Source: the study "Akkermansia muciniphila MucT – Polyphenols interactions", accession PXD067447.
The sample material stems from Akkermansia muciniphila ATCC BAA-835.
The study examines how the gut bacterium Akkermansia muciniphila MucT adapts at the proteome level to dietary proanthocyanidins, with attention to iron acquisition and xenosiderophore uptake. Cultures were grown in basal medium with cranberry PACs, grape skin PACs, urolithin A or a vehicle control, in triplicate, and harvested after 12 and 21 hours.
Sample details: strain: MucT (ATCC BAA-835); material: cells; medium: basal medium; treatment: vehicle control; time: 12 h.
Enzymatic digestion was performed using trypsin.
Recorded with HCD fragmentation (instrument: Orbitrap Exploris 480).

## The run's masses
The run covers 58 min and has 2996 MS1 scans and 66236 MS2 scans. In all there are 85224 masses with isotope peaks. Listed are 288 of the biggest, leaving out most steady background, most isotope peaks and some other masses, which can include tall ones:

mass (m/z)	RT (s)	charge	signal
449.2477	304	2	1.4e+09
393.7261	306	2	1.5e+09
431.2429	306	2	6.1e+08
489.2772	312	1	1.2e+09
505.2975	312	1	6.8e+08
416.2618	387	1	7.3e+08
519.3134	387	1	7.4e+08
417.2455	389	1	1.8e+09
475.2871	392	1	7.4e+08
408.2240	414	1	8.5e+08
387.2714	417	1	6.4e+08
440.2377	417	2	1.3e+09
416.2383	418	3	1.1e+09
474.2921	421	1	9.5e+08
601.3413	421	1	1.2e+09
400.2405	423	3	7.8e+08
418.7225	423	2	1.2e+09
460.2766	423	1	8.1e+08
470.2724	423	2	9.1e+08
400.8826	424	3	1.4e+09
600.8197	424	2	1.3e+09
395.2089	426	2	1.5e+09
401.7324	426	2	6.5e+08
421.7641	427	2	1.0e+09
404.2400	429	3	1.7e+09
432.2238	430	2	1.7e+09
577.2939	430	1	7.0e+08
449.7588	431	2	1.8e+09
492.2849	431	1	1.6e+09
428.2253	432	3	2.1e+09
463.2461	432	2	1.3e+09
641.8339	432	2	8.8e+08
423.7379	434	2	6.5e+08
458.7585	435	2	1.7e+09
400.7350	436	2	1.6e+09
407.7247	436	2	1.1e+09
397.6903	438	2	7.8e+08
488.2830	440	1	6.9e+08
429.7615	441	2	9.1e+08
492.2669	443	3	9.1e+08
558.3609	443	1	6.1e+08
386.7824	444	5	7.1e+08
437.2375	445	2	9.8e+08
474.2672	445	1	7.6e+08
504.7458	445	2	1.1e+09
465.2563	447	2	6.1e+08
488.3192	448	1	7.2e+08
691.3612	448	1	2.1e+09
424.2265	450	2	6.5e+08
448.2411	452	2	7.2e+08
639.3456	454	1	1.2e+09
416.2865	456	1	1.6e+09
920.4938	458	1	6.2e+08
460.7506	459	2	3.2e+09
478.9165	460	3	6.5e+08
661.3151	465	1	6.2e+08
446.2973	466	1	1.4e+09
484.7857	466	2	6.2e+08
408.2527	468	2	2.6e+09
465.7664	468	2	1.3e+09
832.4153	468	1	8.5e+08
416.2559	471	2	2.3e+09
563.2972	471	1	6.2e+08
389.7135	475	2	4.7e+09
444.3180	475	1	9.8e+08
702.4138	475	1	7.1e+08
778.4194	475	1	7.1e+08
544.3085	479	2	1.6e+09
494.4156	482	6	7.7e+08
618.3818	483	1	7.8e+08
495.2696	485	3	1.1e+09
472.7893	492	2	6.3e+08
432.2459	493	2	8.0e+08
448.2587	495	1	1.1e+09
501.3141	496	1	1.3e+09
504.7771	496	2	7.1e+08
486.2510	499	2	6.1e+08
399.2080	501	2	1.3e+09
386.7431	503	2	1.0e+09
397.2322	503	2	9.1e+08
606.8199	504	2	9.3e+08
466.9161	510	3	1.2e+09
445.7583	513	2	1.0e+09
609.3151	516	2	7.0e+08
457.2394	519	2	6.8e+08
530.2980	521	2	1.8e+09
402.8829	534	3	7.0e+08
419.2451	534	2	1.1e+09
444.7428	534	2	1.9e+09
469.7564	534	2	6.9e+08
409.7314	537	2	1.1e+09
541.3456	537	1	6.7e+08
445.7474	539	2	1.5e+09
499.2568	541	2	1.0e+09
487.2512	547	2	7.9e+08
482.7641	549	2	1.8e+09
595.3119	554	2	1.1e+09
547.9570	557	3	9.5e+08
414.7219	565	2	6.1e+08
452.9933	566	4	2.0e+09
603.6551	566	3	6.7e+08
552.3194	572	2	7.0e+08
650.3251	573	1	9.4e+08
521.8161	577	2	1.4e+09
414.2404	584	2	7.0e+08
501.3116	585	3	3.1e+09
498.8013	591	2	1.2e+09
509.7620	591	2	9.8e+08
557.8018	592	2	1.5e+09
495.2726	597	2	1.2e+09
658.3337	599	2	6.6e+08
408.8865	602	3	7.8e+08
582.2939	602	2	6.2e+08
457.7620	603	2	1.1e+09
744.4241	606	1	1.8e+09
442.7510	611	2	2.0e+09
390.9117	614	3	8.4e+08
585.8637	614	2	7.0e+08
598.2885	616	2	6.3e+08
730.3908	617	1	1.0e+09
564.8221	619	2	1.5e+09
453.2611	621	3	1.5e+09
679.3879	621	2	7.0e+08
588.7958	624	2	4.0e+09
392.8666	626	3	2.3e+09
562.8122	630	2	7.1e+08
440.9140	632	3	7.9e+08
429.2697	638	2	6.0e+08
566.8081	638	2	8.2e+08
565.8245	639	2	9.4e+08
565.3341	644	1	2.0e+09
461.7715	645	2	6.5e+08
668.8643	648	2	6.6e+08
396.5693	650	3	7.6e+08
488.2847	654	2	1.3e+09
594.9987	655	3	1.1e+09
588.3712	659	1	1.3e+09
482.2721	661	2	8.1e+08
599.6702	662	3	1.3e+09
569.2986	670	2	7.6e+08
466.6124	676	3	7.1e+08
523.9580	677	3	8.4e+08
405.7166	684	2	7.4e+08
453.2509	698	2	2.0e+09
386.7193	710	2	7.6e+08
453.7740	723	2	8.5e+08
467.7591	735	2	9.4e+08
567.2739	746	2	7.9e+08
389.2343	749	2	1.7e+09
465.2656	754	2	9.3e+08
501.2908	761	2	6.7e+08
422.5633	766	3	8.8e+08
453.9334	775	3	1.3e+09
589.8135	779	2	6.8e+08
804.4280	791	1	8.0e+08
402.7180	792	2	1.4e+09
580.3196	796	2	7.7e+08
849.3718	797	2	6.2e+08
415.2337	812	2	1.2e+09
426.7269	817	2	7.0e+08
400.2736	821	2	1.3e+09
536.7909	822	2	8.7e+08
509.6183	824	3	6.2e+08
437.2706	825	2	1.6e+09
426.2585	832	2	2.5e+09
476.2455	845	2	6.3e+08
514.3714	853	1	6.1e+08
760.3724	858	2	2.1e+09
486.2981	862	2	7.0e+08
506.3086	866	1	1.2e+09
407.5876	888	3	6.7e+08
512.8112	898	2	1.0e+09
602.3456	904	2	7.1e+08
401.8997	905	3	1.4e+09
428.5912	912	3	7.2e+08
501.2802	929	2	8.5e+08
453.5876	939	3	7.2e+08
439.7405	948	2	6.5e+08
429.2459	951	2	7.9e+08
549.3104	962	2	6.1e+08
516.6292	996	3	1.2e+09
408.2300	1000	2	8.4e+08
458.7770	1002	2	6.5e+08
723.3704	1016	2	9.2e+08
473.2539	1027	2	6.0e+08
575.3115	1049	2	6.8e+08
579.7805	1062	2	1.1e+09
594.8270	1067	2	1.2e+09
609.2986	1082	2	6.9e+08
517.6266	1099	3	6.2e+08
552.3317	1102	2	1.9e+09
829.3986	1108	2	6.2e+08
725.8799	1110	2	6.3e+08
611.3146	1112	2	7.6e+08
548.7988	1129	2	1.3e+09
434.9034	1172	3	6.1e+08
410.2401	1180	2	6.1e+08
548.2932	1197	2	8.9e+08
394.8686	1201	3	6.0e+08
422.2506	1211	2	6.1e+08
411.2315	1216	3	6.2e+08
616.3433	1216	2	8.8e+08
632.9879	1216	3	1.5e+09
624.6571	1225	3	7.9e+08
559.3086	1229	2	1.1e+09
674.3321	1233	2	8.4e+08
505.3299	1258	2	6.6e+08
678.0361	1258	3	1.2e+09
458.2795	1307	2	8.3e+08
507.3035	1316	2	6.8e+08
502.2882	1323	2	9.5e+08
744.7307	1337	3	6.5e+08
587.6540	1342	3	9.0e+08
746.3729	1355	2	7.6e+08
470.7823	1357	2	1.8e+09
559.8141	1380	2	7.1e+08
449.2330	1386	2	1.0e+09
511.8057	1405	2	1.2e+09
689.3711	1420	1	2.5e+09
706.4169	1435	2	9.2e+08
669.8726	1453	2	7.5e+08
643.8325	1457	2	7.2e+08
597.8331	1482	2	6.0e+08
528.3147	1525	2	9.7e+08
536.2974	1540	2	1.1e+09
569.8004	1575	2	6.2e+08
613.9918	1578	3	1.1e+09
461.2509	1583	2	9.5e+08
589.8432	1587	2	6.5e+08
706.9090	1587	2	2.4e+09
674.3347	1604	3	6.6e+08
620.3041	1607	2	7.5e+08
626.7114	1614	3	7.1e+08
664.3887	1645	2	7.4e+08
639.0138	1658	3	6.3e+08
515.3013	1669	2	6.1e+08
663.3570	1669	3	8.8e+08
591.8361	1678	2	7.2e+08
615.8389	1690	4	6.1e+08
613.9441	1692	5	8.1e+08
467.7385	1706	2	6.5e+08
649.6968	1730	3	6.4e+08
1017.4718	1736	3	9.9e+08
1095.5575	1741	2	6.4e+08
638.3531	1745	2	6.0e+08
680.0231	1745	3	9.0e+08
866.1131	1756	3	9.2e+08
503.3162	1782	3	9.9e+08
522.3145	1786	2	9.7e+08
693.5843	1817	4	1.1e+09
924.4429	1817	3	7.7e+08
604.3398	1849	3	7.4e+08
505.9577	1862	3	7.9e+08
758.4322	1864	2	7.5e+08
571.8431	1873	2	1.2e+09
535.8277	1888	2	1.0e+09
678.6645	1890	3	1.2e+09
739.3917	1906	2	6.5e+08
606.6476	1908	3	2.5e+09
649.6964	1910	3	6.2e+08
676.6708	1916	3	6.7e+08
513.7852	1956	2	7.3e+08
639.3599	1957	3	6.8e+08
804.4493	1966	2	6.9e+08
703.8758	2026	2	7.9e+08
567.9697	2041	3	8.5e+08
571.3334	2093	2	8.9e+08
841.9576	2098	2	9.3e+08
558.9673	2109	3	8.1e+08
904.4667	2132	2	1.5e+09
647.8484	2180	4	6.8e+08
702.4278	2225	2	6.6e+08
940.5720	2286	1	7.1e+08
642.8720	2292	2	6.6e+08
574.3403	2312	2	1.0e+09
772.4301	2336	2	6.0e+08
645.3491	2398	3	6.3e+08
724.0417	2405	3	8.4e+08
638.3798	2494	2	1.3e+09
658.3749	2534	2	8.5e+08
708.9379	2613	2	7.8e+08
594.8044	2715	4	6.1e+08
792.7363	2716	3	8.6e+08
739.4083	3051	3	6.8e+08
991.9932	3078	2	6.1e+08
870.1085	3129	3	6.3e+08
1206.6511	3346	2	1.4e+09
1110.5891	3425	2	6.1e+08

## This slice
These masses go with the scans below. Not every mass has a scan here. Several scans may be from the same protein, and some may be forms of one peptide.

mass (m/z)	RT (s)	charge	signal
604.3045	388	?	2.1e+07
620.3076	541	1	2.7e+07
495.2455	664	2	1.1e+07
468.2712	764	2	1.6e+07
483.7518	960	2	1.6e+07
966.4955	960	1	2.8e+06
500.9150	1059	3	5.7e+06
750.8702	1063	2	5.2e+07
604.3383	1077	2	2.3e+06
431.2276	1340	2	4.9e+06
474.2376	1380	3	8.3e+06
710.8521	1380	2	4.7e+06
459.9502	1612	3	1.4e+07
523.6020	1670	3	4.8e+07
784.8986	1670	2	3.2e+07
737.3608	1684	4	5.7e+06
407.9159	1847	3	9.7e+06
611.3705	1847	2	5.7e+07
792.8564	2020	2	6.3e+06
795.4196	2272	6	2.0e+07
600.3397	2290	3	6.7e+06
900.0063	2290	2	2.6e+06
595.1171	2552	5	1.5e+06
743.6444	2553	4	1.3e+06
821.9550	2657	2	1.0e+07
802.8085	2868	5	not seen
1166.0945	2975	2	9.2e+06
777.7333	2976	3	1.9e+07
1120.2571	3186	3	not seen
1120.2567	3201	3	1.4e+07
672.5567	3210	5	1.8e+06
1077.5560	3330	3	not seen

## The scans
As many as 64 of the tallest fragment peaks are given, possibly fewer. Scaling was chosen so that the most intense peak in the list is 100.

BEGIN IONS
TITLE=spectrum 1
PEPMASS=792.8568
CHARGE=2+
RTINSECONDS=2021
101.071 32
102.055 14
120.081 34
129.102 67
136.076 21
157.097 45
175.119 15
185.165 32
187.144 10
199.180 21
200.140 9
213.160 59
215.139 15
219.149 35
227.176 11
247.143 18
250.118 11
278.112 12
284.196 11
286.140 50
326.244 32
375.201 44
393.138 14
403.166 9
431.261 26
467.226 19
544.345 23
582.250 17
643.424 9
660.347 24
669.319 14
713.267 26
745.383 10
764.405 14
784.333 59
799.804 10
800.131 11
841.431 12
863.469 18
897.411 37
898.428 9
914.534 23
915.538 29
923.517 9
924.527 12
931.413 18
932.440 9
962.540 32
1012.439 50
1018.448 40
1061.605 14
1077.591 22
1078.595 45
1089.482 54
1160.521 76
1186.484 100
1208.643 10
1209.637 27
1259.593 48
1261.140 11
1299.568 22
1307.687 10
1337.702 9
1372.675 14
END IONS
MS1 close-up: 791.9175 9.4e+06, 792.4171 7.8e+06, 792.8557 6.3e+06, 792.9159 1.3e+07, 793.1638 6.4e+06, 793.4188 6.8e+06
Fragment matches:
- y9, 1186.484
- a2, 129.102
- y6, 784.333
- y8, 1012.439
- b3, 286.140
- b2, 157.097
- y7, 897.411
- y10, 1299.568
- Y immonium, 136.076
- y3, 467.226
- y4, 582.250
- y1, 175.119
- E immonium, 102.055
- int(IC[Propionamide]D), 403.166
Top candidate: GVEIC[Propionamide]DLAMDYER, high
From: Aspartate carbamoyltransferase catalytic subunit (pyrB, B2ULR3)

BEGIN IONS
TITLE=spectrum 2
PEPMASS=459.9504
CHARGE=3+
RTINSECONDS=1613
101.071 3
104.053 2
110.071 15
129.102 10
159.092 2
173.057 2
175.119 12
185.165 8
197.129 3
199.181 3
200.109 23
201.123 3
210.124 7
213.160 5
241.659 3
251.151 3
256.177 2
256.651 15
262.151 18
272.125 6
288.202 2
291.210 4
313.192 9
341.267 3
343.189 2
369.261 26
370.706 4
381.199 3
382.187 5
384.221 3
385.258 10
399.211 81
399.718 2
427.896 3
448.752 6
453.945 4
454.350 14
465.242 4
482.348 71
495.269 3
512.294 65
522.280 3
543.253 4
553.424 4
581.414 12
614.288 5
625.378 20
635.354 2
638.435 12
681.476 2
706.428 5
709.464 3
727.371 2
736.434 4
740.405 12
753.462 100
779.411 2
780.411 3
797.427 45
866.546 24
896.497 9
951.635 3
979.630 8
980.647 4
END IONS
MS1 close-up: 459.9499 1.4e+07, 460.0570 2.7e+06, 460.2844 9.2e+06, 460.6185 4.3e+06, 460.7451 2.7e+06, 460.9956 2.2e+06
Fragment matches:
- b7, 753.462
- y3, 399.211
- b4, 482.348
- y4, 512.294
- y7, 797.427
- b3, 369.261
- b8, 866.546
- y3^2+, 200.109
- y5, 625.378
- y2, 262.151
- y4^2+, 256.651
- H immonium, 110.071
- a4, 454.350
- b5, 581.414
- b6, 638.435
- y6, 740.405
- y1, 175.119
- y8, 896.497
- y5^2+, 313.192
- b9, 979.630
- int(VL-CO), 185.165
- int(VGD), 272.125
- y8^2+, 448.752
- int(VL), 213.160
- y3-NH3, 382.187
- y6^2+, 370.706
- b7-NH3, 736.434
- b5^2+, 291.210
- prec-H2O^3+, 453.945
- a9, 951.635
- y4-NH3, 495.269
- y3-H2O, 381.199
- int(LH), 251.151
- a3, 341.267
- y7-H2O, 779.411
- b2, 256.177
- int(GD), 173.057
Top candidate: RVLIVGDILHSR, very high
From: Aspartate carbamoyltransferase catalytic subunit (pyrB, B2ULR3)
Probably mixed in: AGREEALQMLEKKDTLPPIR, 5+, precursor 459.86. Ions: y2 288.202, y3 385.258, b5 543.253, b6 614.288, b7 727.371

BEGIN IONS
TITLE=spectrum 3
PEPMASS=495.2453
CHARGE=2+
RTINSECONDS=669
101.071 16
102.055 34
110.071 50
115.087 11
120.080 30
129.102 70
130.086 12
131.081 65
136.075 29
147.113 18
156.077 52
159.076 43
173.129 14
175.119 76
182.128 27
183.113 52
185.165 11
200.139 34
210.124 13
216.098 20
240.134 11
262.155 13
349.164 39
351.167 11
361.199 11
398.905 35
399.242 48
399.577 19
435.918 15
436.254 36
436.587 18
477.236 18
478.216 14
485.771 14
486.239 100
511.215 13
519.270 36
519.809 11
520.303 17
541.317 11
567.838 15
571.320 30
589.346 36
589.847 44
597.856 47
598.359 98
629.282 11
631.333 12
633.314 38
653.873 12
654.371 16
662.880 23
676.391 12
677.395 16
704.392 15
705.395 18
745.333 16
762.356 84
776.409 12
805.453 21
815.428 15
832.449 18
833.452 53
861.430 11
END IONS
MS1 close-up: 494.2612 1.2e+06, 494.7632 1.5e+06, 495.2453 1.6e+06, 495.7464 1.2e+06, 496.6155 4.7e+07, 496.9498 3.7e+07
Fragment matches:
- prec-H2O^2+, 486.239
- y7, 762.356
- y1, 175.119
- y3, 349.164
- y6, 633.314
- y5, 519.270
- a2, 200.139
- E immonium, 102.055
- a1, 101.071
- y7-NH3, 745.333
- b2-H2O, 210.124
- b5-NH3, 511.215
- y8, 861.430
Top candidate: QVENGIACR, very high
From: Aspartate carbamoyltransferase catalytic subunit (pyrB, B2ULR3)

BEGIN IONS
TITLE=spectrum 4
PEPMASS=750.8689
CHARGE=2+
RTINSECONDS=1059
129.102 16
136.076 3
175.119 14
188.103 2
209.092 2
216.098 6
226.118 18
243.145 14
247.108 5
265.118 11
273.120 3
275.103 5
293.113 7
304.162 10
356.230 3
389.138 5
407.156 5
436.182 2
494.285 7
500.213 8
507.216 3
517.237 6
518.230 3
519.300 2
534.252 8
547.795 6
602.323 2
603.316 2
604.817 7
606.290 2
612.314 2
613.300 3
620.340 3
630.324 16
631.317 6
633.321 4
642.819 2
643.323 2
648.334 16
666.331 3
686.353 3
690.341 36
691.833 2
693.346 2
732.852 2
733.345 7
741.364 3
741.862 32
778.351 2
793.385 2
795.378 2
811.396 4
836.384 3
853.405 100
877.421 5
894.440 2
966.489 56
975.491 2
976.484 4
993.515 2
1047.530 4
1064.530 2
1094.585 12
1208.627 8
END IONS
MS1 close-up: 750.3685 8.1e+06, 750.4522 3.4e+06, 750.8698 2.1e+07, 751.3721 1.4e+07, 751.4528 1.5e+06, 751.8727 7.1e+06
Fragment matches:
- y7, 853.405
- y8, 966.489
- y6, 690.341
- prec-H2O^2+, 741.862
- b5, 648.334
- b5-H2O, 630.324
- y1, 175.119
- int(NK), 243.145
- y9, 1094.585
- a2, 265.118
- y2, 304.162
- y10, 1208.627
- y4, 534.252
- y10^2+, 604.817
- b2, 293.113
- y9^2+, 547.795
- b4-H2O, 517.237
- b3, 407.156
- b2-H2O, 275.103
- y5, 633.321
- b6, 811.396
- Y immonium, 136.076
- int(NKI), 356.230
- b4-NH3, 518.230
- y11^2+, 686.353
- a5, 620.340
- y7-NH3, 836.384
- b6-H2O, 793.385
Top candidate: EYNKIYGVTEER, very high
From: Aspartate carbamoyltransferase catalytic subunit (pyrB, B2ULR3)

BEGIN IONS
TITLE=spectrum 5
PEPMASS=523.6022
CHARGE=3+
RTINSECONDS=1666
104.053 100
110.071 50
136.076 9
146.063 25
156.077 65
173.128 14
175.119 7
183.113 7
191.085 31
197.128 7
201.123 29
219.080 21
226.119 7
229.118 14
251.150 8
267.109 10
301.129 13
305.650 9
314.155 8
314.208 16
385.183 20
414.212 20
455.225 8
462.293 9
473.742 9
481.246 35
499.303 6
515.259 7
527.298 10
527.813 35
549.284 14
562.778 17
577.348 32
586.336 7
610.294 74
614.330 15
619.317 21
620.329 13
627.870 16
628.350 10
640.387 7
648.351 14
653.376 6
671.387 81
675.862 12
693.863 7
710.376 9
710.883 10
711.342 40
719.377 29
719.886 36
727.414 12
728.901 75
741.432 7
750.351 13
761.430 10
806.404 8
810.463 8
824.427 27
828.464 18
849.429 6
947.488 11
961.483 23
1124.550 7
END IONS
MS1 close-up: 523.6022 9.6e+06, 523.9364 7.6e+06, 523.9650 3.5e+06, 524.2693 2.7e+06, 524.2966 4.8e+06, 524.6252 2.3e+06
Fragment matches:
- M immonium, 104.053
- y5, 610.294
- y1, 156.077
- H immonium, 110.071
- y6, 711.342
- y8^2+, 481.246
- a2, 191.085
- y12^2+, 719.377
- int(SI), 201.123
- y7, 824.427
- y8, 961.483
- y10^2+, 619.317
- b2, 219.080
- int(LYH), 414.212
- y3, 385.183
- y9^2+, 562.778
- int(SIL), 314.208
- int(SI-CO), 173.128
- int(YH), 301.129
- y11^2+, 675.862
- y2-NH3, 267.109
- y12-H2O^2+ isotope, 710.883
- int(ILYH), 527.298
- y5^2+, 305.650
- y12-H2O^2+, 710.376
- Y immonium, 136.076
- int(PQTQ), 455.225
- int(HL), 251.150
- b3-H2O, 314.155
- int(SI-H2O), 183.113
- int(PQ), 226.119
- y9, 1124.550
- int(YHLT), 515.259
Top candidate: MSILYHLTPQTQH, very high
From: Aspartate carbamoyltransferase catalytic subunit (pyrB, B2ULR3)

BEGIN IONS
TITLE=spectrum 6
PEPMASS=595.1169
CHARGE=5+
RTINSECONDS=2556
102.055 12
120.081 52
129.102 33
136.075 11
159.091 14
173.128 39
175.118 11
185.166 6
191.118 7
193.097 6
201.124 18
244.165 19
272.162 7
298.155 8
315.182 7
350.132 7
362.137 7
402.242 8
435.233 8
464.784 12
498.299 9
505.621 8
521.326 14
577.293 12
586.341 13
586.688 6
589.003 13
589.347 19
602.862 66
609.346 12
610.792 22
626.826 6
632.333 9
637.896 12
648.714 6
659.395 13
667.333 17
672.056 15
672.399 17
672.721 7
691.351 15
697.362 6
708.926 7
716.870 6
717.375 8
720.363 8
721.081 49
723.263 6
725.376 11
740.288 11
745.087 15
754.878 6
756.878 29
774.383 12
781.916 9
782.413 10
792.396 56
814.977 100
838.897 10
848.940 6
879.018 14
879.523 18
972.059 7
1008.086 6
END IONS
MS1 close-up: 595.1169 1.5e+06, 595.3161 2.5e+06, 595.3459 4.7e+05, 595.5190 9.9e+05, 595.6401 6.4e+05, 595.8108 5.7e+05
Fragment matches:
- y13^2+, 814.977
- y9^2+, 602.862
- F immonium, 120.081
- y17^3+, 721.081
- y14^2+ isotope, 879.523
- y16^3+, 672.056
- W immonium, 159.091
- y14^2+, 879.018
- y8^2+, 521.326
- y5, 659.395
- y14^3+, 586.341
- y7^2+, 464.784
- E immonium, 102.055
- Y immonium, 136.075
- b6, 740.288
- y1, 175.118
- y9^3+, 402.242
- int(WK), 315.182
- b3, 350.132
- y15^2+, 972.059
- y11^2+, 708.926
- b6-NH3, 723.263
Top candidate: FSDFNEAFAWKPDVIYLLRVQKER, very high
From: Aspartate carbamoyltransferase catalytic subunit (pyrB, B2ULR3)

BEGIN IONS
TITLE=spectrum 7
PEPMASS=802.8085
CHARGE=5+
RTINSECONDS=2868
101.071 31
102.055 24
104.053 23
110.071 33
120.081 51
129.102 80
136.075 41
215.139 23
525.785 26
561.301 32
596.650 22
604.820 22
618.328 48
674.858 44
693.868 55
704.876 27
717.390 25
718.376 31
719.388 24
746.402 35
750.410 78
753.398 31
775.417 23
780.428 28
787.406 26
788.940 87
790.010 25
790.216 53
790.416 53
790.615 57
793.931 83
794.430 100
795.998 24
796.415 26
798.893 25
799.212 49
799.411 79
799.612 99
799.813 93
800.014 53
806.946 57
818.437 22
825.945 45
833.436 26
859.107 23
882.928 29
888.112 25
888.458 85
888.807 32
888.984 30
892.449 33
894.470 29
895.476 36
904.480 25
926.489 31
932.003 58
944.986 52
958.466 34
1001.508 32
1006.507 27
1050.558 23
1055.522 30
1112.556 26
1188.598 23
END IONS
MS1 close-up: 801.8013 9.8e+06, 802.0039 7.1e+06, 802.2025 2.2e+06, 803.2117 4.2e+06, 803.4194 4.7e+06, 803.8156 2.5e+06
Fragment matches:
- prec-NH3^5+ isotope, 799.612
- prec-NH3^5+ 2nd isotope, 799.813
- y1-H2O, 129.102
- prec-NH3^5+, 799.411
- prec-CH4SO^5+ 3rd isotope, 790.615
- prec-CH4SO^5+ 2nd isotope, 790.416
- prec-NH3^5+ 3rd isotope, 800.014
- prec-CH4SO^5+ isotope, 790.216
- F immonium, 120.081
- prec-H2O^5+, 799.212
- b10^2+, 618.328
- y15^2+, 825.945
- b11^2+, 674.858
- H immonium, 110.071
- b9^2+, 561.301
- y27^3+, 1001.508
- b16^2+, 926.489
- b12^2+, 718.376
- b18^2+, 1055.522
- y16^2+, 894.470
- b27^3+, 1006.507
- y9^2+, 525.785
- b20^3+, 787.406
- y24^3+, 888.112
- prec-CH4SO^5+, 790.010
- E immonium, 102.055
- y14^2+, 775.417
- M immonium, 104.053
- y9, 1050.558
- y23^3+, 859.107
- b14^2+, 818.437
- y16^3+, 596.650
- y11^2+, 604.820
Top candidate: M[Oxidation]NHPRKDLLNISSLTDEEIHTLLDSAGPMKELFTK, high
From: Aspartate carbamoyltransferase catalytic subunit (pyrB, B2ULR3)

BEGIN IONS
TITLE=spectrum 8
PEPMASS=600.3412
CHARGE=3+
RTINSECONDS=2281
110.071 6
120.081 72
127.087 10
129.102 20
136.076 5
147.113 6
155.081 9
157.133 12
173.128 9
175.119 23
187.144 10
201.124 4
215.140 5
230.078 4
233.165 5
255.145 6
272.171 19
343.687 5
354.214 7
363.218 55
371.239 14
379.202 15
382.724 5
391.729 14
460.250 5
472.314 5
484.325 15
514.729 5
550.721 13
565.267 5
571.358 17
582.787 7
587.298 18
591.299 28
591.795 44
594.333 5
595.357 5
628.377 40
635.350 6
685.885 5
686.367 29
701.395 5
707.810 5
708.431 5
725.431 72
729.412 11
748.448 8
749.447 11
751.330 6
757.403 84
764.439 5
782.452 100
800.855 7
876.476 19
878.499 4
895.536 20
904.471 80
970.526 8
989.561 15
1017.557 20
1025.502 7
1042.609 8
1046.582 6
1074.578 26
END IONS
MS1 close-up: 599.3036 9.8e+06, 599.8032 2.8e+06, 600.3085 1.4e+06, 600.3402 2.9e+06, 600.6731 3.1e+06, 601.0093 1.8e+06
Fragment matches:
- y8, 782.452
- b7, 757.403
- b8, 904.471
- y7, 725.431
- F immonium, 120.081
- y7^2+, 363.218
- y6, 628.377
- b6, 686.367
- b10, 1074.578
- y1, 175.119
- y9, 895.536
- b9, 1017.557
- y2, 272.171
- a8, 876.476
- b5, 587.298
- y5, 571.358
- y4, 484.325
- a9, 989.561
- b7^2+, 379.202
- y3, 371.239
- y8^2+, 391.729
- a7, 729.412
- b2-NH3^2+, 127.087
- int(SL-CO), 173.128
- int(GP), 155.081
- y10, 1042.609
- y3-NH3, 354.214
- a10, 1046.582
- y2-NH3, 255.145
- y8-H2O^2+, 382.724
- prec-H2O^3+, 594.333
- b6^2+, 343.687
- y8-H2O, 764.439
- int(SL), 201.124
Top candidate: RLGMEVAFLGPGSLVPR, very high
From: Aspartate carbamoyltransferase catalytic subunit (pyrB, B2ULR3)

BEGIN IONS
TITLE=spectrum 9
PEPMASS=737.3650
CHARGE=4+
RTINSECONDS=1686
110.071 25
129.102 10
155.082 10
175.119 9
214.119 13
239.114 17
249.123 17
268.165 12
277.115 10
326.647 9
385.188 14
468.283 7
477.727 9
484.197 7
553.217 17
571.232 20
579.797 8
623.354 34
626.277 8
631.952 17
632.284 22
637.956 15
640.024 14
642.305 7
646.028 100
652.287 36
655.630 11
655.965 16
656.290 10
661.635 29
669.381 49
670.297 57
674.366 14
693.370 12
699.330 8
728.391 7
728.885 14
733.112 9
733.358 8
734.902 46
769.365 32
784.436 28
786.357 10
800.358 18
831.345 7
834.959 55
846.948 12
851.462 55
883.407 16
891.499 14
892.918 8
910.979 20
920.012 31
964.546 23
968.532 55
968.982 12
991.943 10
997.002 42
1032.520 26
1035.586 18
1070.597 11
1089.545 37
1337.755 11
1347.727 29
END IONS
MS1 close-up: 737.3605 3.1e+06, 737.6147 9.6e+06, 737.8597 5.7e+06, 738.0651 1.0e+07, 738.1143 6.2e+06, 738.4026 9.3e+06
Fragment matches:
- b6, 670.297
- y7, 851.462
- y19^2+, 997.002
- y21^2+, 1089.545
- b6-H2O, 652.287
- y5, 623.354
- b7, 769.365
- y12, 1347.727
- b20^3+, 661.635
- y20^2+, 1032.520
- H immonium, 110.071
- y8, 964.546
- y17^2+, 910.979
- b5, 571.232
- b16^2+, 800.358
- y9, 1035.586
- b2, 239.114
- int(FT), 249.123
- b5-H2O, 553.217
- b8, 883.407
- b19^3+, 637.956
- b7^2+, 385.188
- y12^2+, 674.366
- int(VN), 214.119
- y15^2+, 846.948
- b5-H2O^2+, 277.115
- b20^2+, 991.943
- y1, 175.119
- prec-NH3^4+, 733.112
- b9^2+, 477.727
- b6-H2O^2+, 326.647
- prec-NH3^4+ isotope, 733.358
- b21^3+, 699.330
- b4, 484.197
- a6, 642.305
Top candidate: HTC[Propionamide]ASVVNAGDGAHAHPSQALLDSFTIR, moderate
From: Aspartate carbamoyltransferase catalytic subunit (pyrB, B2ULR3), if the peptide is right

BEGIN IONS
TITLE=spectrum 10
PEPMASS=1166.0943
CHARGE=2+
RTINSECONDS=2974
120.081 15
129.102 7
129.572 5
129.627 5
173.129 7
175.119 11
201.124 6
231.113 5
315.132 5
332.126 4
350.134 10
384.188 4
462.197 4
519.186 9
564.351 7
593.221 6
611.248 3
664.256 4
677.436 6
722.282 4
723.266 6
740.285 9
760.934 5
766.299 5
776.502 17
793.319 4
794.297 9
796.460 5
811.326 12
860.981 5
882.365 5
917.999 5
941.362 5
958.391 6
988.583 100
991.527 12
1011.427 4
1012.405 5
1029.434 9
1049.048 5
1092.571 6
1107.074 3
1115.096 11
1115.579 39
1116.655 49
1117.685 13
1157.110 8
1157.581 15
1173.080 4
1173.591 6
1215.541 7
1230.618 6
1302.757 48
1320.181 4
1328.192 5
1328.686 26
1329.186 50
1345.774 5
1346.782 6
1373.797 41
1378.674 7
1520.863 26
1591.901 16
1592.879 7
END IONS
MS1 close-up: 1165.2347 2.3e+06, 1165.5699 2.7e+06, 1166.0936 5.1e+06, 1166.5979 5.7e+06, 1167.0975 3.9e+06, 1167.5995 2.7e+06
Against scan 6, the neutral mass is about 640.37 Da lighter. Recurring here: that scan's b3, b6 and y1.
Fragment matches:
- y8, 988.583
- y10, 1302.757
- y11, 1373.797
- y12, 1520.863
- y6, 776.502
- y13, 1591.901
- F immonium, 120.081
- prec-NH3^2+, 1157.581
- b7, 811.326
- y16^2+, 991.527
- y1, 175.119
- b3, 350.134
- b9, 1029.434
- b7-NH3, 794.297
- b6, 740.285
- y4, 564.351
- y18^2+, 1092.571
- b8, 958.391
- b6-NH3, 723.266
- y5, 677.436
- b8-NH3, 941.362
- y14^2+, 860.981
- y15^2+, 917.999
- int(NEA), 315.132
- y13^2+, 796.460
- y17^2+, 1049.048
- b9-NH3, 1012.405
- y12^2+, 760.934
- b7-H2O, 793.319
- int(FNEA), 462.197
- b3-H2O, 332.126
- b9-H2O, 1011.427
- b6-H2O, 722.282
- b5, 611.248
Top candidate: FSDFNEAFAWKPDVIYLLR, very high
From: Aspartate carbamoyltransferase catalytic subunit (pyrB, B2ULR3)

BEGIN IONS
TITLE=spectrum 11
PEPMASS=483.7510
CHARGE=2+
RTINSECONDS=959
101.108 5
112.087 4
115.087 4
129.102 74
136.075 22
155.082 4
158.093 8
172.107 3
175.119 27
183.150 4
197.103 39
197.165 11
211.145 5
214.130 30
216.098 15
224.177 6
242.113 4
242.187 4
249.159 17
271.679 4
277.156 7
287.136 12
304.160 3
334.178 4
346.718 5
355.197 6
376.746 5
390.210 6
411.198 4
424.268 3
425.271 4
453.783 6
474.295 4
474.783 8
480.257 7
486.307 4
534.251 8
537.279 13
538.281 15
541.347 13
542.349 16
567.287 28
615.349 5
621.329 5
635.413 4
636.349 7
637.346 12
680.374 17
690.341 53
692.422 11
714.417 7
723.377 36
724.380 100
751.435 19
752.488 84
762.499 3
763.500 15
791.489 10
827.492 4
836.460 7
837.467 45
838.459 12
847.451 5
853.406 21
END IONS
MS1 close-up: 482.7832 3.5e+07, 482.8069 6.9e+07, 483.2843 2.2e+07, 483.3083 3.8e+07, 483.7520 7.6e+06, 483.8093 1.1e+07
Against scan 4, the neutral mass is about 534.24 Da lighter. The peaks in common include that scan's y1, y2, y4, y6 and y7. Shifted by that mass: that scan's b6 to 277.156 (b2 here).
Fragment matches:
- y6, 690.341
- y1, 175.119
- Y immonium, 136.075
- y7, 853.406
- a2, 249.159
- y2-NH3, 287.136
- y1-NH3, 158.093
- y4, 534.251
- b2, 277.156
- b3, 334.178
- R-NH3 immonium, 112.087
- y2, 304.160
Top candidate: IYGVTEER, very high
From: Aspartate carbamoyltransferase catalytic subunit (pyrB, B2ULR3)
Probably mixed in: KISVFGSAR, 2+, precursor 482.78. Ions: b2 242.187, y4 390.210, y5 537.279, y6 636.349, y7 723.377, y8 836.460

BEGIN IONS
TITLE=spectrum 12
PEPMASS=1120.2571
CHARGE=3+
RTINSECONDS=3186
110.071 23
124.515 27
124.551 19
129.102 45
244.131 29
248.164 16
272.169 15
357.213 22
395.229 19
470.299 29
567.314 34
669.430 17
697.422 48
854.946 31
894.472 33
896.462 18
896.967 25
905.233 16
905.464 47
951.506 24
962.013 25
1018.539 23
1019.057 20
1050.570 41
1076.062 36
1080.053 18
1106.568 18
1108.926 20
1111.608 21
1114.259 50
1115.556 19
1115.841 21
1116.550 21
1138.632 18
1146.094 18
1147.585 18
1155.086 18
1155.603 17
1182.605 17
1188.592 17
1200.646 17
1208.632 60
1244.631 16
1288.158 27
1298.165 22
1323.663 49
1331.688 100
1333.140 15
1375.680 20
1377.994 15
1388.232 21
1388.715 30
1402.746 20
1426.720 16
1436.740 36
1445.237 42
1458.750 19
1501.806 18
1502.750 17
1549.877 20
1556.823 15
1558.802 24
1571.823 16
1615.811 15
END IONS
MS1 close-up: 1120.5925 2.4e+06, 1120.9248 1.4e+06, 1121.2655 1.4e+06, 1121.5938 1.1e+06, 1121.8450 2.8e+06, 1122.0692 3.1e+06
Fragment matches:
- y24^2+, 1331.688
- y11, 1208.632
- prec-H2O^3+, 1114.259
- y12, 1323.663
- b6, 697.422
- b16^2+, 905.464
- y1-H2O, 129.102
- y26^2+, 1445.237
- y9, 1050.570
- b19^2+, 1076.062
- y13, 1436.740
- b5-NH3, 567.314
- y16^2+, 894.472
- b15^2+, 854.946
- b2, 244.131
- b4, 470.299
- y23^2+, 1288.158
- b17^2+, 962.013
- b16-NH3^2+, 896.967
- H immonium, 110.071
- b18^2+, 1018.539
- b3, 357.213
- y25^2+, 1388.232
- b13, 1458.750
- y3, 395.229
- b16-H2O^2+, 896.462
- b21^2+, 1155.086
- y19^2+, 1080.053
- b21-H2O^2+, 1146.094
- b11, 1200.646
- a6, 669.430
- y22^2+, 1244.631
- b14, 1571.823
- y2, 248.164
- y29^2+, 1615.811
Top candidate: KDLLNISSLTDEEIHTLLDSAGPMKELFTK, very high
From: Aspartate carbamoyltransferase catalytic subunit (pyrB, B2ULR3)

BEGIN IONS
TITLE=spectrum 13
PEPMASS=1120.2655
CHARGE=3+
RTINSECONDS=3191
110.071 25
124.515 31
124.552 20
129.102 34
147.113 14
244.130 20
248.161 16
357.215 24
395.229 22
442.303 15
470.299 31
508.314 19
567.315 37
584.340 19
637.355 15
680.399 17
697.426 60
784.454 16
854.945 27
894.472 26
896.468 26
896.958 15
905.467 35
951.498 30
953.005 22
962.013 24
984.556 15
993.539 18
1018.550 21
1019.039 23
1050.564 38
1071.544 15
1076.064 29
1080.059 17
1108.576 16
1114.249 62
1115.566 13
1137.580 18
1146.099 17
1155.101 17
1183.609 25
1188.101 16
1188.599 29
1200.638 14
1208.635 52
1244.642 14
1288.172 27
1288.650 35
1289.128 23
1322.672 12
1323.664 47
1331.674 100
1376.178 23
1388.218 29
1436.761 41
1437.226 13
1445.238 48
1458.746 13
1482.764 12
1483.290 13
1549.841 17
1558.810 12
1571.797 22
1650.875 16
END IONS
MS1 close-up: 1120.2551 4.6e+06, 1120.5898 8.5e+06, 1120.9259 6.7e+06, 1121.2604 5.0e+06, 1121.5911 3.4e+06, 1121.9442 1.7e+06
Same precursor as scan 12 and at about the same time. Shared peaks include that scan's y13, y16^2+, y19^2+, y22^2+, y23^2+, y24^2+, y25^2+ and y26^2+.
Fragment matches:
- y24^2+, 1331.674
- prec-H2O^3+, 1114.249
- b6, 697.426
- y11, 1208.635
- y26^2+, 1445.238
- y12, 1323.664
- y13, 1436.761
- y9, 1050.564
- b5-NH3, 567.315
- b24-H2O^2+, 1288.650
- b16^2+, 905.467
- y1-H2O, 129.102
- b4, 470.299
- y21^2+ isotope, 1188.599
- y25^2+, 1388.218
- b19^2+, 1076.064
- b15^2+, 854.945
- y23^2+, 1288.172
- y16^2+, 894.472
- b16-H2O^2+, 896.468
- H immonium, 110.071
- b22^2+, 1183.609
- b17^2+, 962.013
- b3, 357.215
- b24-NH3^2+, 1289.128
- y3, 395.229
- b17-H2O^2+, 953.005
- b14, 1571.797
- b18^2+, 1018.550
- b2, 244.130
- y4, 508.314
- b5, 584.340
- y8, 993.539
- y20^2+, 1137.580
- b21^2+, 1155.101
- b21-H2O^2+, 1146.099
- y19^2+, 1080.059
- b6-NH3, 680.399
- y14, 1549.841
- b7, 784.454
- y2, 248.161
- y21^2+, 1188.101
- y15, 1650.875
- a4, 442.303
- y5, 637.355
- y19-NH3^2+, 1071.544
- b16-NH3^2+, 896.958
- y1, 147.113
- y22^2+, 1244.642
- b11, 1200.638
- b13, 1458.746
- y24-H2O^2+, 1322.672
- b27^2+, 1482.764
Top candidate: KDLLNISSLTDEEIHTLLDSAGPMKELFTK, high
From: Aspartate carbamoyltransferase catalytic subunit (pyrB, B2ULR3)

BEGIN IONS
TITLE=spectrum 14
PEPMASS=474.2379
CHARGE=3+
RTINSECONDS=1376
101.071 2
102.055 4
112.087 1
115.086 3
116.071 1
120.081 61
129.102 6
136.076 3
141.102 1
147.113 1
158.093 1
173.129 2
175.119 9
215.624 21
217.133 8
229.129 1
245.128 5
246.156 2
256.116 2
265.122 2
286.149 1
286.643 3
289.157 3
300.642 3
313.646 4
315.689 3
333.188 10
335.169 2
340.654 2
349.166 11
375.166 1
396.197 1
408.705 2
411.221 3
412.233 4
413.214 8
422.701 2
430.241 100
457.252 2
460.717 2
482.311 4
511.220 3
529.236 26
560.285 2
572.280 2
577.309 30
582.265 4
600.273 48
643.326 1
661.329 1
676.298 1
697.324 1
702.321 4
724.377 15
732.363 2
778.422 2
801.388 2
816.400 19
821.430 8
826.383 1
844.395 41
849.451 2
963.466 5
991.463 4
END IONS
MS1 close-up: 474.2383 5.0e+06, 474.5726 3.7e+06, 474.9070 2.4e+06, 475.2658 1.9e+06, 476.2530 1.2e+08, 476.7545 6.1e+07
Fragment matches:
- y4, 430.241
- F immonium, 120.081
- b5, 600.273
- b7, 844.395
- y5, 577.309
- b4, 529.236
- y4^2+, 215.624
- a7, 816.400
- y6, 724.377
- b6^2+, 349.166
- y3, 333.188
- y1, 175.119
- y7, 821.430
- int(PF-CO), 217.133
- y4-NH3, 413.214
- int(PF), 245.128
- a8, 963.466
- b8, 991.463
- b5-H2O, 582.265
- a1, 102.055
- y4-H2O, 412.233
- b5^2+, 300.642
- y7^2+, 411.221
- y5^2+, 289.157
- a5, 572.280
- y2, 246.156
- b6-NH3^2+, 340.654
- y5-NH3, 560.285
- b4^2+, 265.122
- b4-H2O^2+, 256.116
- Q immonium, 101.071
- b7^2+, 422.701
- b7-H2O, 826.383
- y1-NH3, 158.093
- b2, 286.149
- b3-H2O, 396.197
- y2-NH3, 229.129
- R-NH3 immonium, 112.087
- b6, 697.324
Top candidate: ERQDAPFFPSAR, very high
From: Aspartate carbamoyltransferase catalytic subunit (pyrB, B2ULR3)

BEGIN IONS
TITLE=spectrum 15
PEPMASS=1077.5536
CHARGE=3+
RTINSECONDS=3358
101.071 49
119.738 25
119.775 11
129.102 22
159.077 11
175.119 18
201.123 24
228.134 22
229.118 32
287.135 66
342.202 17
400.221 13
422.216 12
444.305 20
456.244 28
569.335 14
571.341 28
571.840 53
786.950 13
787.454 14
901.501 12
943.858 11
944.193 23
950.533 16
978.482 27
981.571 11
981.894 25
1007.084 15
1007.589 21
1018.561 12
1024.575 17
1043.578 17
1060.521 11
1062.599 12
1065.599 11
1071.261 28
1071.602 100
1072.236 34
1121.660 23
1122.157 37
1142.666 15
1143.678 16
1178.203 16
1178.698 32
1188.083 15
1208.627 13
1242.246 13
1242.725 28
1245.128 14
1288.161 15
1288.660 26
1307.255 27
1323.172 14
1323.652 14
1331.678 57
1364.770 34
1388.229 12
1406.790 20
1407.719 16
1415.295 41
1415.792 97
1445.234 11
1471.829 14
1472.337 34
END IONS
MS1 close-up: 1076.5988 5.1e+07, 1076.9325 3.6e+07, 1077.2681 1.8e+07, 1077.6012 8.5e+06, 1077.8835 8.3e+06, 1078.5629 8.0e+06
Relative to scan 12, this peptide measures about 128.11 Da lighter. The peaks in common include scan 12's y11, y12, y23^2+, y24^2+, y25^2+ and y26^2+.
Fragment matches:
- y24^2+, 1331.678
- b2, 229.118
- b4, 456.244
- b24-H2O^2+, 1288.660
- a2, 201.123
- y1-H2O, 129.102
- b3, 342.202
- y21^2+, 1188.083
- y23^2+, 1288.161
- y12, 1323.652
- b5, 569.335
- y24-NH3^2+, 1323.172
- y11, 1208.627
- y25^2+, 1388.229
- y26^2+, 1445.234
Top candidate: DLLNISSLTDEEIHTLLDSAGPMKELFTK, high
From: Aspartate carbamoyltransferase catalytic subunit (pyrB, B2ULR3)

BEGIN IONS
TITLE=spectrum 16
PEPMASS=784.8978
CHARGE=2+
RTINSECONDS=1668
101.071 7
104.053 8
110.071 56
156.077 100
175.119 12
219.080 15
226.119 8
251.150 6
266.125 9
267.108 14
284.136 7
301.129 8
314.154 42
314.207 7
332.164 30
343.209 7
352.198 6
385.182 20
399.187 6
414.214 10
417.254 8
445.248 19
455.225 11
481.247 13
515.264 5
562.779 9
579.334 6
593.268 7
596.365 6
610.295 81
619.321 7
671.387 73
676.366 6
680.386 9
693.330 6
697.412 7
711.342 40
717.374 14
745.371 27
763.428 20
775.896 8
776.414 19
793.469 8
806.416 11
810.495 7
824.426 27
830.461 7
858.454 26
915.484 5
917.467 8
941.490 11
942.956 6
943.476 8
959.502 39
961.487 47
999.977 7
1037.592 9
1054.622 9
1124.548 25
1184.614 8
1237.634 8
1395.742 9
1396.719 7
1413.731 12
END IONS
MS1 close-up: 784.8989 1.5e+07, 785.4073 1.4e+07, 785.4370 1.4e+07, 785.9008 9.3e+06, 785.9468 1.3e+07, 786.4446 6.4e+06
The same neutral mass as scan 5, in a different charge state and at about the same time. Recurring here: scan 5's y5, y6, y7, y8, y8^2+, y9, y9^2+ and y10^2+.
Fragment matches:
- y1, 156.077
- y5, 610.295
- H immonium, 110.071
- y8, 961.487
- b3-H2O, 314.154
- y6, 711.342
- b8, 959.502
- b3, 332.164
- b6, 745.371
- y7, 824.426
- b7, 858.454
- y9, 1124.548
- y3, 385.182
- b4, 445.248
- b2, 219.080
- y2-NH3, 267.108
- a6, 717.374
- y8^2+, 481.247
- b12, 1413.731
- b8-H2O, 941.490
- y7-H2O, 806.416
- int(PQTQ), 455.225
- int(LYH), 414.214
- y9^2+, 562.779
- y2-H2O, 266.125
- int(PQ), 226.119
- y8-H2O, 943.476
- a4, 417.254
- int(YH), 301.129
- b10, 1184.614
- y10, 1237.634
- M immonium, 104.053
- prec-H2O^2+, 775.896
- y10^2+, 619.321
- y2, 284.136
- y5-NH3, 593.268
- a7, 830.461
- Q immonium, 101.071
- int(SIL), 314.207
- int(HLT), 352.198
- int(HL), 251.150
- y6-H2O, 693.330
- int(YHLT), 515.264
Top candidate: MSILYHLTPQTQH, very high
From: Aspartate carbamoyltransferase catalytic subunit (pyrB, B2ULR3)
Probably mixed in: IDSTVMLLTPRPAR, 2+, precursor 785.44. Ions: y1 175.119, y3 343.209, y5 596.365, y6 697.412, y7 810.495, y9 1054.622

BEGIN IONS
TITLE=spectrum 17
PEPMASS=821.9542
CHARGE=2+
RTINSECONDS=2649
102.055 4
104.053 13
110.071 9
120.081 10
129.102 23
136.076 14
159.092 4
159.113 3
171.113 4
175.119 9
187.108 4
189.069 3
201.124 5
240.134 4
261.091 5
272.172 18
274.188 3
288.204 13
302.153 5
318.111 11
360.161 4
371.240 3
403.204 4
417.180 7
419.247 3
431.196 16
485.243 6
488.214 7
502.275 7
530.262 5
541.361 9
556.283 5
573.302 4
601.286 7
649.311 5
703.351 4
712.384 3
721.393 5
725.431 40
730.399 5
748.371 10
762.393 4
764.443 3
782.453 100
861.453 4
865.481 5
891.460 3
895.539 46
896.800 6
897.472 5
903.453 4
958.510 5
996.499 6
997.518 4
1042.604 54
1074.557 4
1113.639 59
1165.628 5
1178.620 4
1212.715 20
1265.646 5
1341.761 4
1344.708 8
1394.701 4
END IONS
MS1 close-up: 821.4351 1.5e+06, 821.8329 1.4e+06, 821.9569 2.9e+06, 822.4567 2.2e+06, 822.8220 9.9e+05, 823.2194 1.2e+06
Relative to scan 8, the neutral mass is about 156.11 Da lighter. Shared peaks include that scan's y1, y2, y3, y7, y8, y9 and y10. Moved by the same mass: that scan's b5 to 431.196 (b4 here), b6 to 530.262 (b5 here), b8 to 748.371 (b7 here), b9 to 861.453 (b8 here).
Fragment matches:
- y8, 782.453
- y11, 1113.639
- y10, 1042.604
- y9, 895.539
- y7, 725.431
- y12, 1212.715
- y2, 272.172
- b4, 431.196
- M immonium, 104.053
- int(GME), 318.111
- F immonium, 120.081
- b7, 748.371
- y1, 175.119
- int(GMEV), 417.180
- int(ME), 261.091
- b5, 530.262
- b3, 302.153
- int(SL), 201.124
- b2, 171.113
- b8, 861.453
- b10-H2O, 997.518
- y13, 1341.761
- E immonium, 102.055
- a4, 403.204
- int(MEV), 360.161
- y3, 371.240
- y8-H2O, 764.443
- int(GM), 189.069
Top candidate: LGMEVAFLGPGSLVPR, very high
From: Aspartate carbamoyltransferase catalytic subunit (pyrB, B2ULR3)

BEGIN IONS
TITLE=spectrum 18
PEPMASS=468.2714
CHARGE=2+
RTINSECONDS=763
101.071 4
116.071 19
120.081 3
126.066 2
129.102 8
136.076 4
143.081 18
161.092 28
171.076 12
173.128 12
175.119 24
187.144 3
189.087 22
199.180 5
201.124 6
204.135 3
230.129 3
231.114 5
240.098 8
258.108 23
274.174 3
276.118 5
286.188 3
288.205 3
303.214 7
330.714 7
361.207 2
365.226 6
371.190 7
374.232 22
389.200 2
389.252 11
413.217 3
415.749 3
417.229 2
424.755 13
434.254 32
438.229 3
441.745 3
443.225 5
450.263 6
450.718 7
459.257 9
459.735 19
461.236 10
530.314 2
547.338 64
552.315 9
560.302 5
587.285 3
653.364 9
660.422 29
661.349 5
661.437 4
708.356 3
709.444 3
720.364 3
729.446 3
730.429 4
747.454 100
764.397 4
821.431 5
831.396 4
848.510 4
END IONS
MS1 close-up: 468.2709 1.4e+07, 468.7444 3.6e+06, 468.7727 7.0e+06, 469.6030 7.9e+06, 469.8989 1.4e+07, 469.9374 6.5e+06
Fragment matches:
- y6, 747.454
- y4, 547.338
- y3, 434.254
- y5, 660.422
- a2, 161.092
- y1, 175.119
- b3-H2O, 258.108
- b2, 189.087
- y6^2+, 374.232
- y7^2+, 424.755
- b2-H2O, 171.076
- int(SL-CO), 173.128
- y5^2+, 330.714
- b4-H2O, 371.190
- y2, 303.214
- int(SL), 201.124
- y6-H2O^2+, 365.226
- b3, 276.118
- y6-NH3, 730.429
- y7, 848.510
- y4^2+, 274.174
- y6-H2O, 729.446
- y7-H2O^2+, 415.749
- y2-NH3, 286.188
- a4, 361.207
- y4-NH3, 530.314
- b4, 389.200
- y3-NH3, 417.229
Top candidate: STSLLMKR, very high
From: Aspartate carbamoyltransferase catalytic subunit (pyrB, B2ULR3)

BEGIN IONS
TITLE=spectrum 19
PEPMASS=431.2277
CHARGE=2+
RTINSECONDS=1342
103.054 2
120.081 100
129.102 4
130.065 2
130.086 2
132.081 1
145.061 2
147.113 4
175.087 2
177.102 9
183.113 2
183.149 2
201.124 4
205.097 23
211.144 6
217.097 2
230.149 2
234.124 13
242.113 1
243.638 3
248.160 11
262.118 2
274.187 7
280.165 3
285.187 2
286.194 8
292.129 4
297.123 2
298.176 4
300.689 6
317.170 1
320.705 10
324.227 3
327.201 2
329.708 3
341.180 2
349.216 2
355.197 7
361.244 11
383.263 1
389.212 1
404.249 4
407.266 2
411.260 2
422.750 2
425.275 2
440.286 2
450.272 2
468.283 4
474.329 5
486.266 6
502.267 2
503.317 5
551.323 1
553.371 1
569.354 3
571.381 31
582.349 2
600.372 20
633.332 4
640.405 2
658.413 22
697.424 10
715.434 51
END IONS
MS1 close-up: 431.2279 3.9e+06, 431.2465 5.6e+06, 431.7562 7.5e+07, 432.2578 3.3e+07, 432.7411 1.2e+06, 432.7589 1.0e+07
Fragment matches:
- F immonium, 120.081
- y2, 274.187
- y4, 486.266
- y5, 633.332
- a2, 201.124
- y4^2+, 243.638
- y5^2+, 317.170
- y3, 389.212
Top candidate: EVFPDVR, high
From: Aspartate carbamoyltransferase catalytic subunit (pyrB, B2ULR3)
Probably mixed in: FGSPLITK, 2+, precursor 431.76. Ions: y1 147.113, b2 205.097, y2 248.160, b3 292.129, y3 361.244, y4 474.329, b5 502.267, y5 571.381, y6 658.413, y7 715.434

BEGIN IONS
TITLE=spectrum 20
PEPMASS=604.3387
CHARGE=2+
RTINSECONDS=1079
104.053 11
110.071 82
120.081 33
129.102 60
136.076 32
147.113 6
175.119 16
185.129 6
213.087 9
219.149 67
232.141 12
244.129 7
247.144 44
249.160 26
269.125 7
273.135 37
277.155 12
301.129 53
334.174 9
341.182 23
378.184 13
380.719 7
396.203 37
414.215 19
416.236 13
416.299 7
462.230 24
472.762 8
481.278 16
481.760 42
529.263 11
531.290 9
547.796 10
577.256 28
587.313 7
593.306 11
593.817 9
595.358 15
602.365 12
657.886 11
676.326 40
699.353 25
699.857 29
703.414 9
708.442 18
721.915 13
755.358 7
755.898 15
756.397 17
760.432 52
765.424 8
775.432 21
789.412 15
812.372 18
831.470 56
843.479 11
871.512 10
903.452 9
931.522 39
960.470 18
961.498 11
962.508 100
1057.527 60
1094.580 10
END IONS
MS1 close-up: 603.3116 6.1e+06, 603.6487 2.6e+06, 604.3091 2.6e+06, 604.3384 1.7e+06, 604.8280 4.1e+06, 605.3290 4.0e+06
Compared with scan 11, this peptide measures about 241.18 Da heavier. The peaks in common include scan 11's b2 and b3. Moved by the same mass: that scan's y1 to 416.299 (y3 here), y4 to 775.432 (y6 here), y6 to 931.522 (y8 here), y7 to 1094.580 (y9 here).
Fragment matches:
- y1-H2O, 129.102
- y8, 931.522
- Y immonium, 136.076
- a2, 249.160
- y6, 775.432
- b2, 277.155
- y9^2+, 547.796
- y9, 1094.580
- b9^2+, 531.290
- b3, 334.174
- y3, 416.299
- y1, 147.113
Top candidate: IYGVTEERLK, high
From: Aspartate carbamoyltransferase catalytic subunit (pyrB, B2ULR3)
Probably mixed in: HYLPDKPGNIVDTEGR, 3+, precursor 604.31. Ions: y1 175.119, y2 232.141, b2 301.129, b3 414.215, y4 462.230, y5 577.256, y6 676.326, y7 789.412, y8 903.452, y9 960.470, y10 1057.527

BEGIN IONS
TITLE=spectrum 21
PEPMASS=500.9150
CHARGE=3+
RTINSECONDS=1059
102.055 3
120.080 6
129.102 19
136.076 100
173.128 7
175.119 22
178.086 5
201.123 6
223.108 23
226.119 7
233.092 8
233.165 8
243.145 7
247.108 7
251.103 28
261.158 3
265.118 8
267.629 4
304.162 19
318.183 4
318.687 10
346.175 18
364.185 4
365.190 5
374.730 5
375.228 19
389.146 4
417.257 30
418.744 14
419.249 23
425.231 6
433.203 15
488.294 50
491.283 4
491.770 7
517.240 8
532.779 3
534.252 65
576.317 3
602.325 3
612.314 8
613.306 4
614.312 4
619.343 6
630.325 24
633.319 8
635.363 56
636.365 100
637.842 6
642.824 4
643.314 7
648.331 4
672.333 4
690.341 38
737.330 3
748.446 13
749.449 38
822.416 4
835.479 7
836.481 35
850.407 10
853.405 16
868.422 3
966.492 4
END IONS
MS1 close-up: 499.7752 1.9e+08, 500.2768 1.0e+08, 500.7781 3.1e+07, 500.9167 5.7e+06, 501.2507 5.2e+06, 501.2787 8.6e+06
Same neutral mass as scan 4, in a different charge state and at about the same time. Recurring here: that scan's b5, y1, y2, y4, y5, y6, y7 and y8.
Fragment matches:
- Y immonium, 136.076
- y4, 534.252
- y6, 690.341
- b5-H2O, 630.325
- y1, 175.119
- y2, 304.162
- y7, 853.405
- y3, 433.203
- b7-H2O, 850.407
- y5, 633.319
- a2, 265.118
- b4-H2O, 517.240
- y6-H2O, 672.333
- b3-H2O, 389.146
- y4^2+, 267.629
- y8, 966.492
- b5, 648.331
- a1, 102.055
- b7, 868.422
Top candidate: EYNKIYGVTEER, very high
From: Aspartate carbamoyltransferase catalytic subunit (pyrB, B2ULR3)
Probably mixed in: YSIFAGGKR, 2+, precursor 499.78. Ions: b2 251.103, b3 364.185, y4 417.257, y5 488.294, y6 635.363, y7 748.446, y8 835.479

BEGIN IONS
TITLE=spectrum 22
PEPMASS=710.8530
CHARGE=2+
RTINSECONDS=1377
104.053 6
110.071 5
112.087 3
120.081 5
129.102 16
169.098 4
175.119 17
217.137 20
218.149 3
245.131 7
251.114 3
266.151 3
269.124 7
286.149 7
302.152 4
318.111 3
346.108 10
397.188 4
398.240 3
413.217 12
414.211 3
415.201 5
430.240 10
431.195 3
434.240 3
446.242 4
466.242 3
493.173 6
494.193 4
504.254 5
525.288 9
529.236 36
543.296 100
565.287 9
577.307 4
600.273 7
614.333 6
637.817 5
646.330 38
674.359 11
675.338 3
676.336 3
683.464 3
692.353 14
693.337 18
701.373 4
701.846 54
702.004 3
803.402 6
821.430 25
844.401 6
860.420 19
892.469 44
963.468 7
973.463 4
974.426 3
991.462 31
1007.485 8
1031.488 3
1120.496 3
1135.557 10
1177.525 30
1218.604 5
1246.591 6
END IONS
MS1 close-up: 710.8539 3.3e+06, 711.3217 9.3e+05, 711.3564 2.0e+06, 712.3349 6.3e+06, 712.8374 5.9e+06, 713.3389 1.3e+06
The same neutral mass as scan 14, at another charge and at about the same time. Shared peaks include scan 14's b4, b5, b7, b8, y1, y4, y5 and y7.
Fragment matches:
- prec-H2O^2+, 701.846
- y8, 892.469
- y11^2+, 646.330
- b4, 529.236
- b8, 991.462
- y7, 821.430
- y1, 175.119
- y4-NH3, 413.217
- y4, 430.240
- y10, 1135.557
- y9, 1007.485
- b2, 286.149
- b2-NH3, 269.124
- a8, 963.468
- b5, 600.273
- b7, 844.401
- b11, 1246.591
- F immonium, 120.081
- y11-NH3^2+, 637.817
- y9^2+, 504.254
- y5, 577.307
- b3-NH3, 397.188
- int(AP), 169.098
- b8-H2O, 973.463
- b3, 414.211
- R-NH3 immonium, 112.087
- b8-NH3, 974.426
Top candidate: ERQDAPFFPSAR, very high
From: Aspartate carbamoyltransferase catalytic subunit (pyrB, B2ULR3)
Probably mixed in: MIGEMGEGLSGGQR, 2+, precursor 711.33. Ions: b2 245.131, b3 302.152, b4 431.195, y7 674.359, y8 803.402, y9 860.420, y12 1177.525

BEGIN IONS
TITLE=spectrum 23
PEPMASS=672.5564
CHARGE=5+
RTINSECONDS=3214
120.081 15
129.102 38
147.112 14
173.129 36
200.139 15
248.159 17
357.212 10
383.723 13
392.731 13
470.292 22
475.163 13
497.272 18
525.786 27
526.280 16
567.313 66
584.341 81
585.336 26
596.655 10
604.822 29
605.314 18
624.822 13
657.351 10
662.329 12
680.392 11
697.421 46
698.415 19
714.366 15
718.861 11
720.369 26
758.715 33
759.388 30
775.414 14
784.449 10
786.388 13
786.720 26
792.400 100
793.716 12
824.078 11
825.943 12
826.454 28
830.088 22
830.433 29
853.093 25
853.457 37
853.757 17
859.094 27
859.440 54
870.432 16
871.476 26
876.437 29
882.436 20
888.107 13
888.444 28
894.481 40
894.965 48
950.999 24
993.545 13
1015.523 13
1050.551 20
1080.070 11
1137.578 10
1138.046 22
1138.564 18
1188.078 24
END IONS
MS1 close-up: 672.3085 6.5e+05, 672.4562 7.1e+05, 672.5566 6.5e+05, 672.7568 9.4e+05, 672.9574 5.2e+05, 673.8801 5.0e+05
The same neutral mass as scan 12, in a different charge state and at about the same time. The peaks in common include that scan's b3, b4, b6, y2, y9, y16^2+ and y19^2+.
Fragment matches:
- y21^3+, 792.400
- b5, 584.341
- b5-NH3, 567.313
- b6, 697.421
- y16^2+, 894.481
- y1-H2O, 129.102
- b8-H2O, 853.457
- y20^3+, 758.715
- y11^2+, 604.822
- y24^3+ isotope, 888.444
- y9^2+, 525.786
- y23^3+, 859.094
- y19^3+, 720.369
- b8, 871.476
- y21^2+, 1188.078
- y17^2+, 950.999
- y22^3+, 830.088
- b4, 470.292
- y9, 1050.551
- y8^2+, 497.272
- y2, 248.159
- F immonium, 120.081
- y1, 147.112
- y14^2+, 775.414
- b7-H2O^2+, 383.723
- b7^2+, 392.731
- y18^2+, 1015.523
- y24^3+, 888.107
- y8, 993.545
- int(TDEE), 475.163
- y15^2+, 825.943
- y12^2+, 662.329
- b6-NH3, 680.392
- y19^2+, 1080.070
- y13^2+, 718.861
- y16^3+, 596.655
- b3, 357.212
- y20^2+, 1137.578
- b7, 784.449
Top candidate: KDLLNISSLTDEEIHTLLDSAGPMKELFTK, very high
From: Aspartate carbamoyltransferase catalytic subunit (pyrB, B2ULR3)

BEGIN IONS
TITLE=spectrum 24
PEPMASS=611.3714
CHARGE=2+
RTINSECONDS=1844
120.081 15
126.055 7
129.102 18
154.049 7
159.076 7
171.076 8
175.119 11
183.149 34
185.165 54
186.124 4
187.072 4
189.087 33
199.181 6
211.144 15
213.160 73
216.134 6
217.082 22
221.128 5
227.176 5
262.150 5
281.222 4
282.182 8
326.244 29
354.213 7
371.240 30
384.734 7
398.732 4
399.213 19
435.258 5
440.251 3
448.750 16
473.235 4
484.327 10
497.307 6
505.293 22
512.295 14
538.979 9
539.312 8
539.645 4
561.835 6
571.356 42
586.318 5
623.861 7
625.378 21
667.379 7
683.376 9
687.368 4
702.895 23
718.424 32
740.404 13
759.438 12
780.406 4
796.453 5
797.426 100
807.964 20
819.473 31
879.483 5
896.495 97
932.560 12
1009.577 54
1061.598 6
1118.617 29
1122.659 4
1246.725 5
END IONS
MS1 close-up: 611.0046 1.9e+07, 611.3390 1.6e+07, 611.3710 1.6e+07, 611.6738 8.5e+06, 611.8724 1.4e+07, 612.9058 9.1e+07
Compared with scan 2, the neutral mass is about 156.10 Da lighter. The peaks in common include scan 2's y2, y3, y4, y5, y6, y7, y8 and y8^2+. Shifted by that mass: that scan's b3 to 213.160 (b2 here), b4 to 326.244 (b3 here).
Fragment matches:
- y7, 797.426
- y8, 896.495
- b2, 213.160
- a2, 185.165
- y9, 1009.577
- b3, 326.244
- y9^2+, 505.293
- y5, 625.378
- y3, 399.213
- y8^2+, 448.750
- y4, 512.295
- y6, 740.404
- y1, 175.119
- y10^2+, 561.835
- int(LI-CO), 199.181
- y2, 262.150
- int(LI), 227.176
- y7-NH3, 780.406
- y10, 1122.659
Top candidate: VLIVGDILHSR, very high
From: Aspartate carbamoyltransferase catalytic subunit (pyrB, B2ULR3)
Probably mixed in: SEPIASKGEITFSLPVR, 3+, precursor 611.01. Ions: b2 217.082, y3 371.240, y4 484.327, y5 571.356, y6 718.424, y7 819.473, y8 932.560, y9 1061.598, y10 1118.617

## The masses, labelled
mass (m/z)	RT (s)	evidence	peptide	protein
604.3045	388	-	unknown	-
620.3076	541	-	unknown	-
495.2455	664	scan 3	QVENGIACR	pyrB
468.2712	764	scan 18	STSLLMKR	pyrB
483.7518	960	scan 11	IYGVTEER	pyrB
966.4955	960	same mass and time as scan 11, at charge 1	IYGVTEER	pyrB
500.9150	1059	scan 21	EYNKIYGVTEER	pyrB
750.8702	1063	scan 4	EYNKIYGVTEER	pyrB
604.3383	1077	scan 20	IYGVTEERLK	pyrB
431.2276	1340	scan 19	EVFPDVR	pyrB
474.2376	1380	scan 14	ERQDAPFFPSAR	pyrB
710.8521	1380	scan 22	ERQDAPFFPSAR	pyrB
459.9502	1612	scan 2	RVLIVGDILHSR	pyrB
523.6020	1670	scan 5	MSILYHLTPQTQH	pyrB
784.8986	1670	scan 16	MSILYHLTPQTQH	pyrB
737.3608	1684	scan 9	HTC[Propionamide]ASVVNAGDGAHAHPSQALLDSFTIR (uncertain)	pyrB, if the peptide is right
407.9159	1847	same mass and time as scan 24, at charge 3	VLIVGDILHSR	pyrB
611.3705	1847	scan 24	VLIVGDILHSR	pyrB
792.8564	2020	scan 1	GVEIC[Propionamide]DLAMDYER	pyrB
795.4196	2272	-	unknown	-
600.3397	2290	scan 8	RLGMEVAFLGPGSLVPR	pyrB
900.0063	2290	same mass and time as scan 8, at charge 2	RLGMEVAFLGPGSLVPR	pyrB
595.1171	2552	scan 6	FSDFNEAFAWKPDVIYLLRVQKER	pyrB
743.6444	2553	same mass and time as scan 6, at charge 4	FSDFNEAFAWKPDVIYLLRVQKER	pyrB
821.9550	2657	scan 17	LGMEVAFLGPGSLVPR	pyrB
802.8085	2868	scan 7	M[Oxidation]NHPRKDLLNISSLTDEEIHTLLDSAGPMKELFTK	pyrB
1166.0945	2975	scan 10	FSDFNEAFAWKPDVIYLLR	pyrB
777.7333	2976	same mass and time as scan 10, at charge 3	FSDFNEAFAWKPDVIYLLR	pyrB
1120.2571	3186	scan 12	KDLLNISSLTDEEIHTLLDSAGPMKELFTK	pyrB
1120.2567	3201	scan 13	KDLLNISSLTDEEIHTLLDSAGPMKELFTK	pyrB
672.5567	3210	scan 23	KDLLNISSLTDEEIHTLLDSAGPMKELFTK	pyrB
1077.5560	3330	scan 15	DLLNISSLTDEEIHTLLDSAGPMKELFTK	pyrB

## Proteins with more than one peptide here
- Scans 1, 2, 3, 4, 5, 6, 7, 8, 10, 11, 12, 13, 14, 15, 16, 17, 18, 19, 20, 21, 22, 23 and 24: 18 peptides of Aspartate carbamoyltransferase catalytic subunit (pyrB, B2ULR3). These scans cover residues 1-35, 149-155, 158-169, 173-196, 205-252, 270-282 and 288-309 of its 309 residues. Scan 9 may belong here too.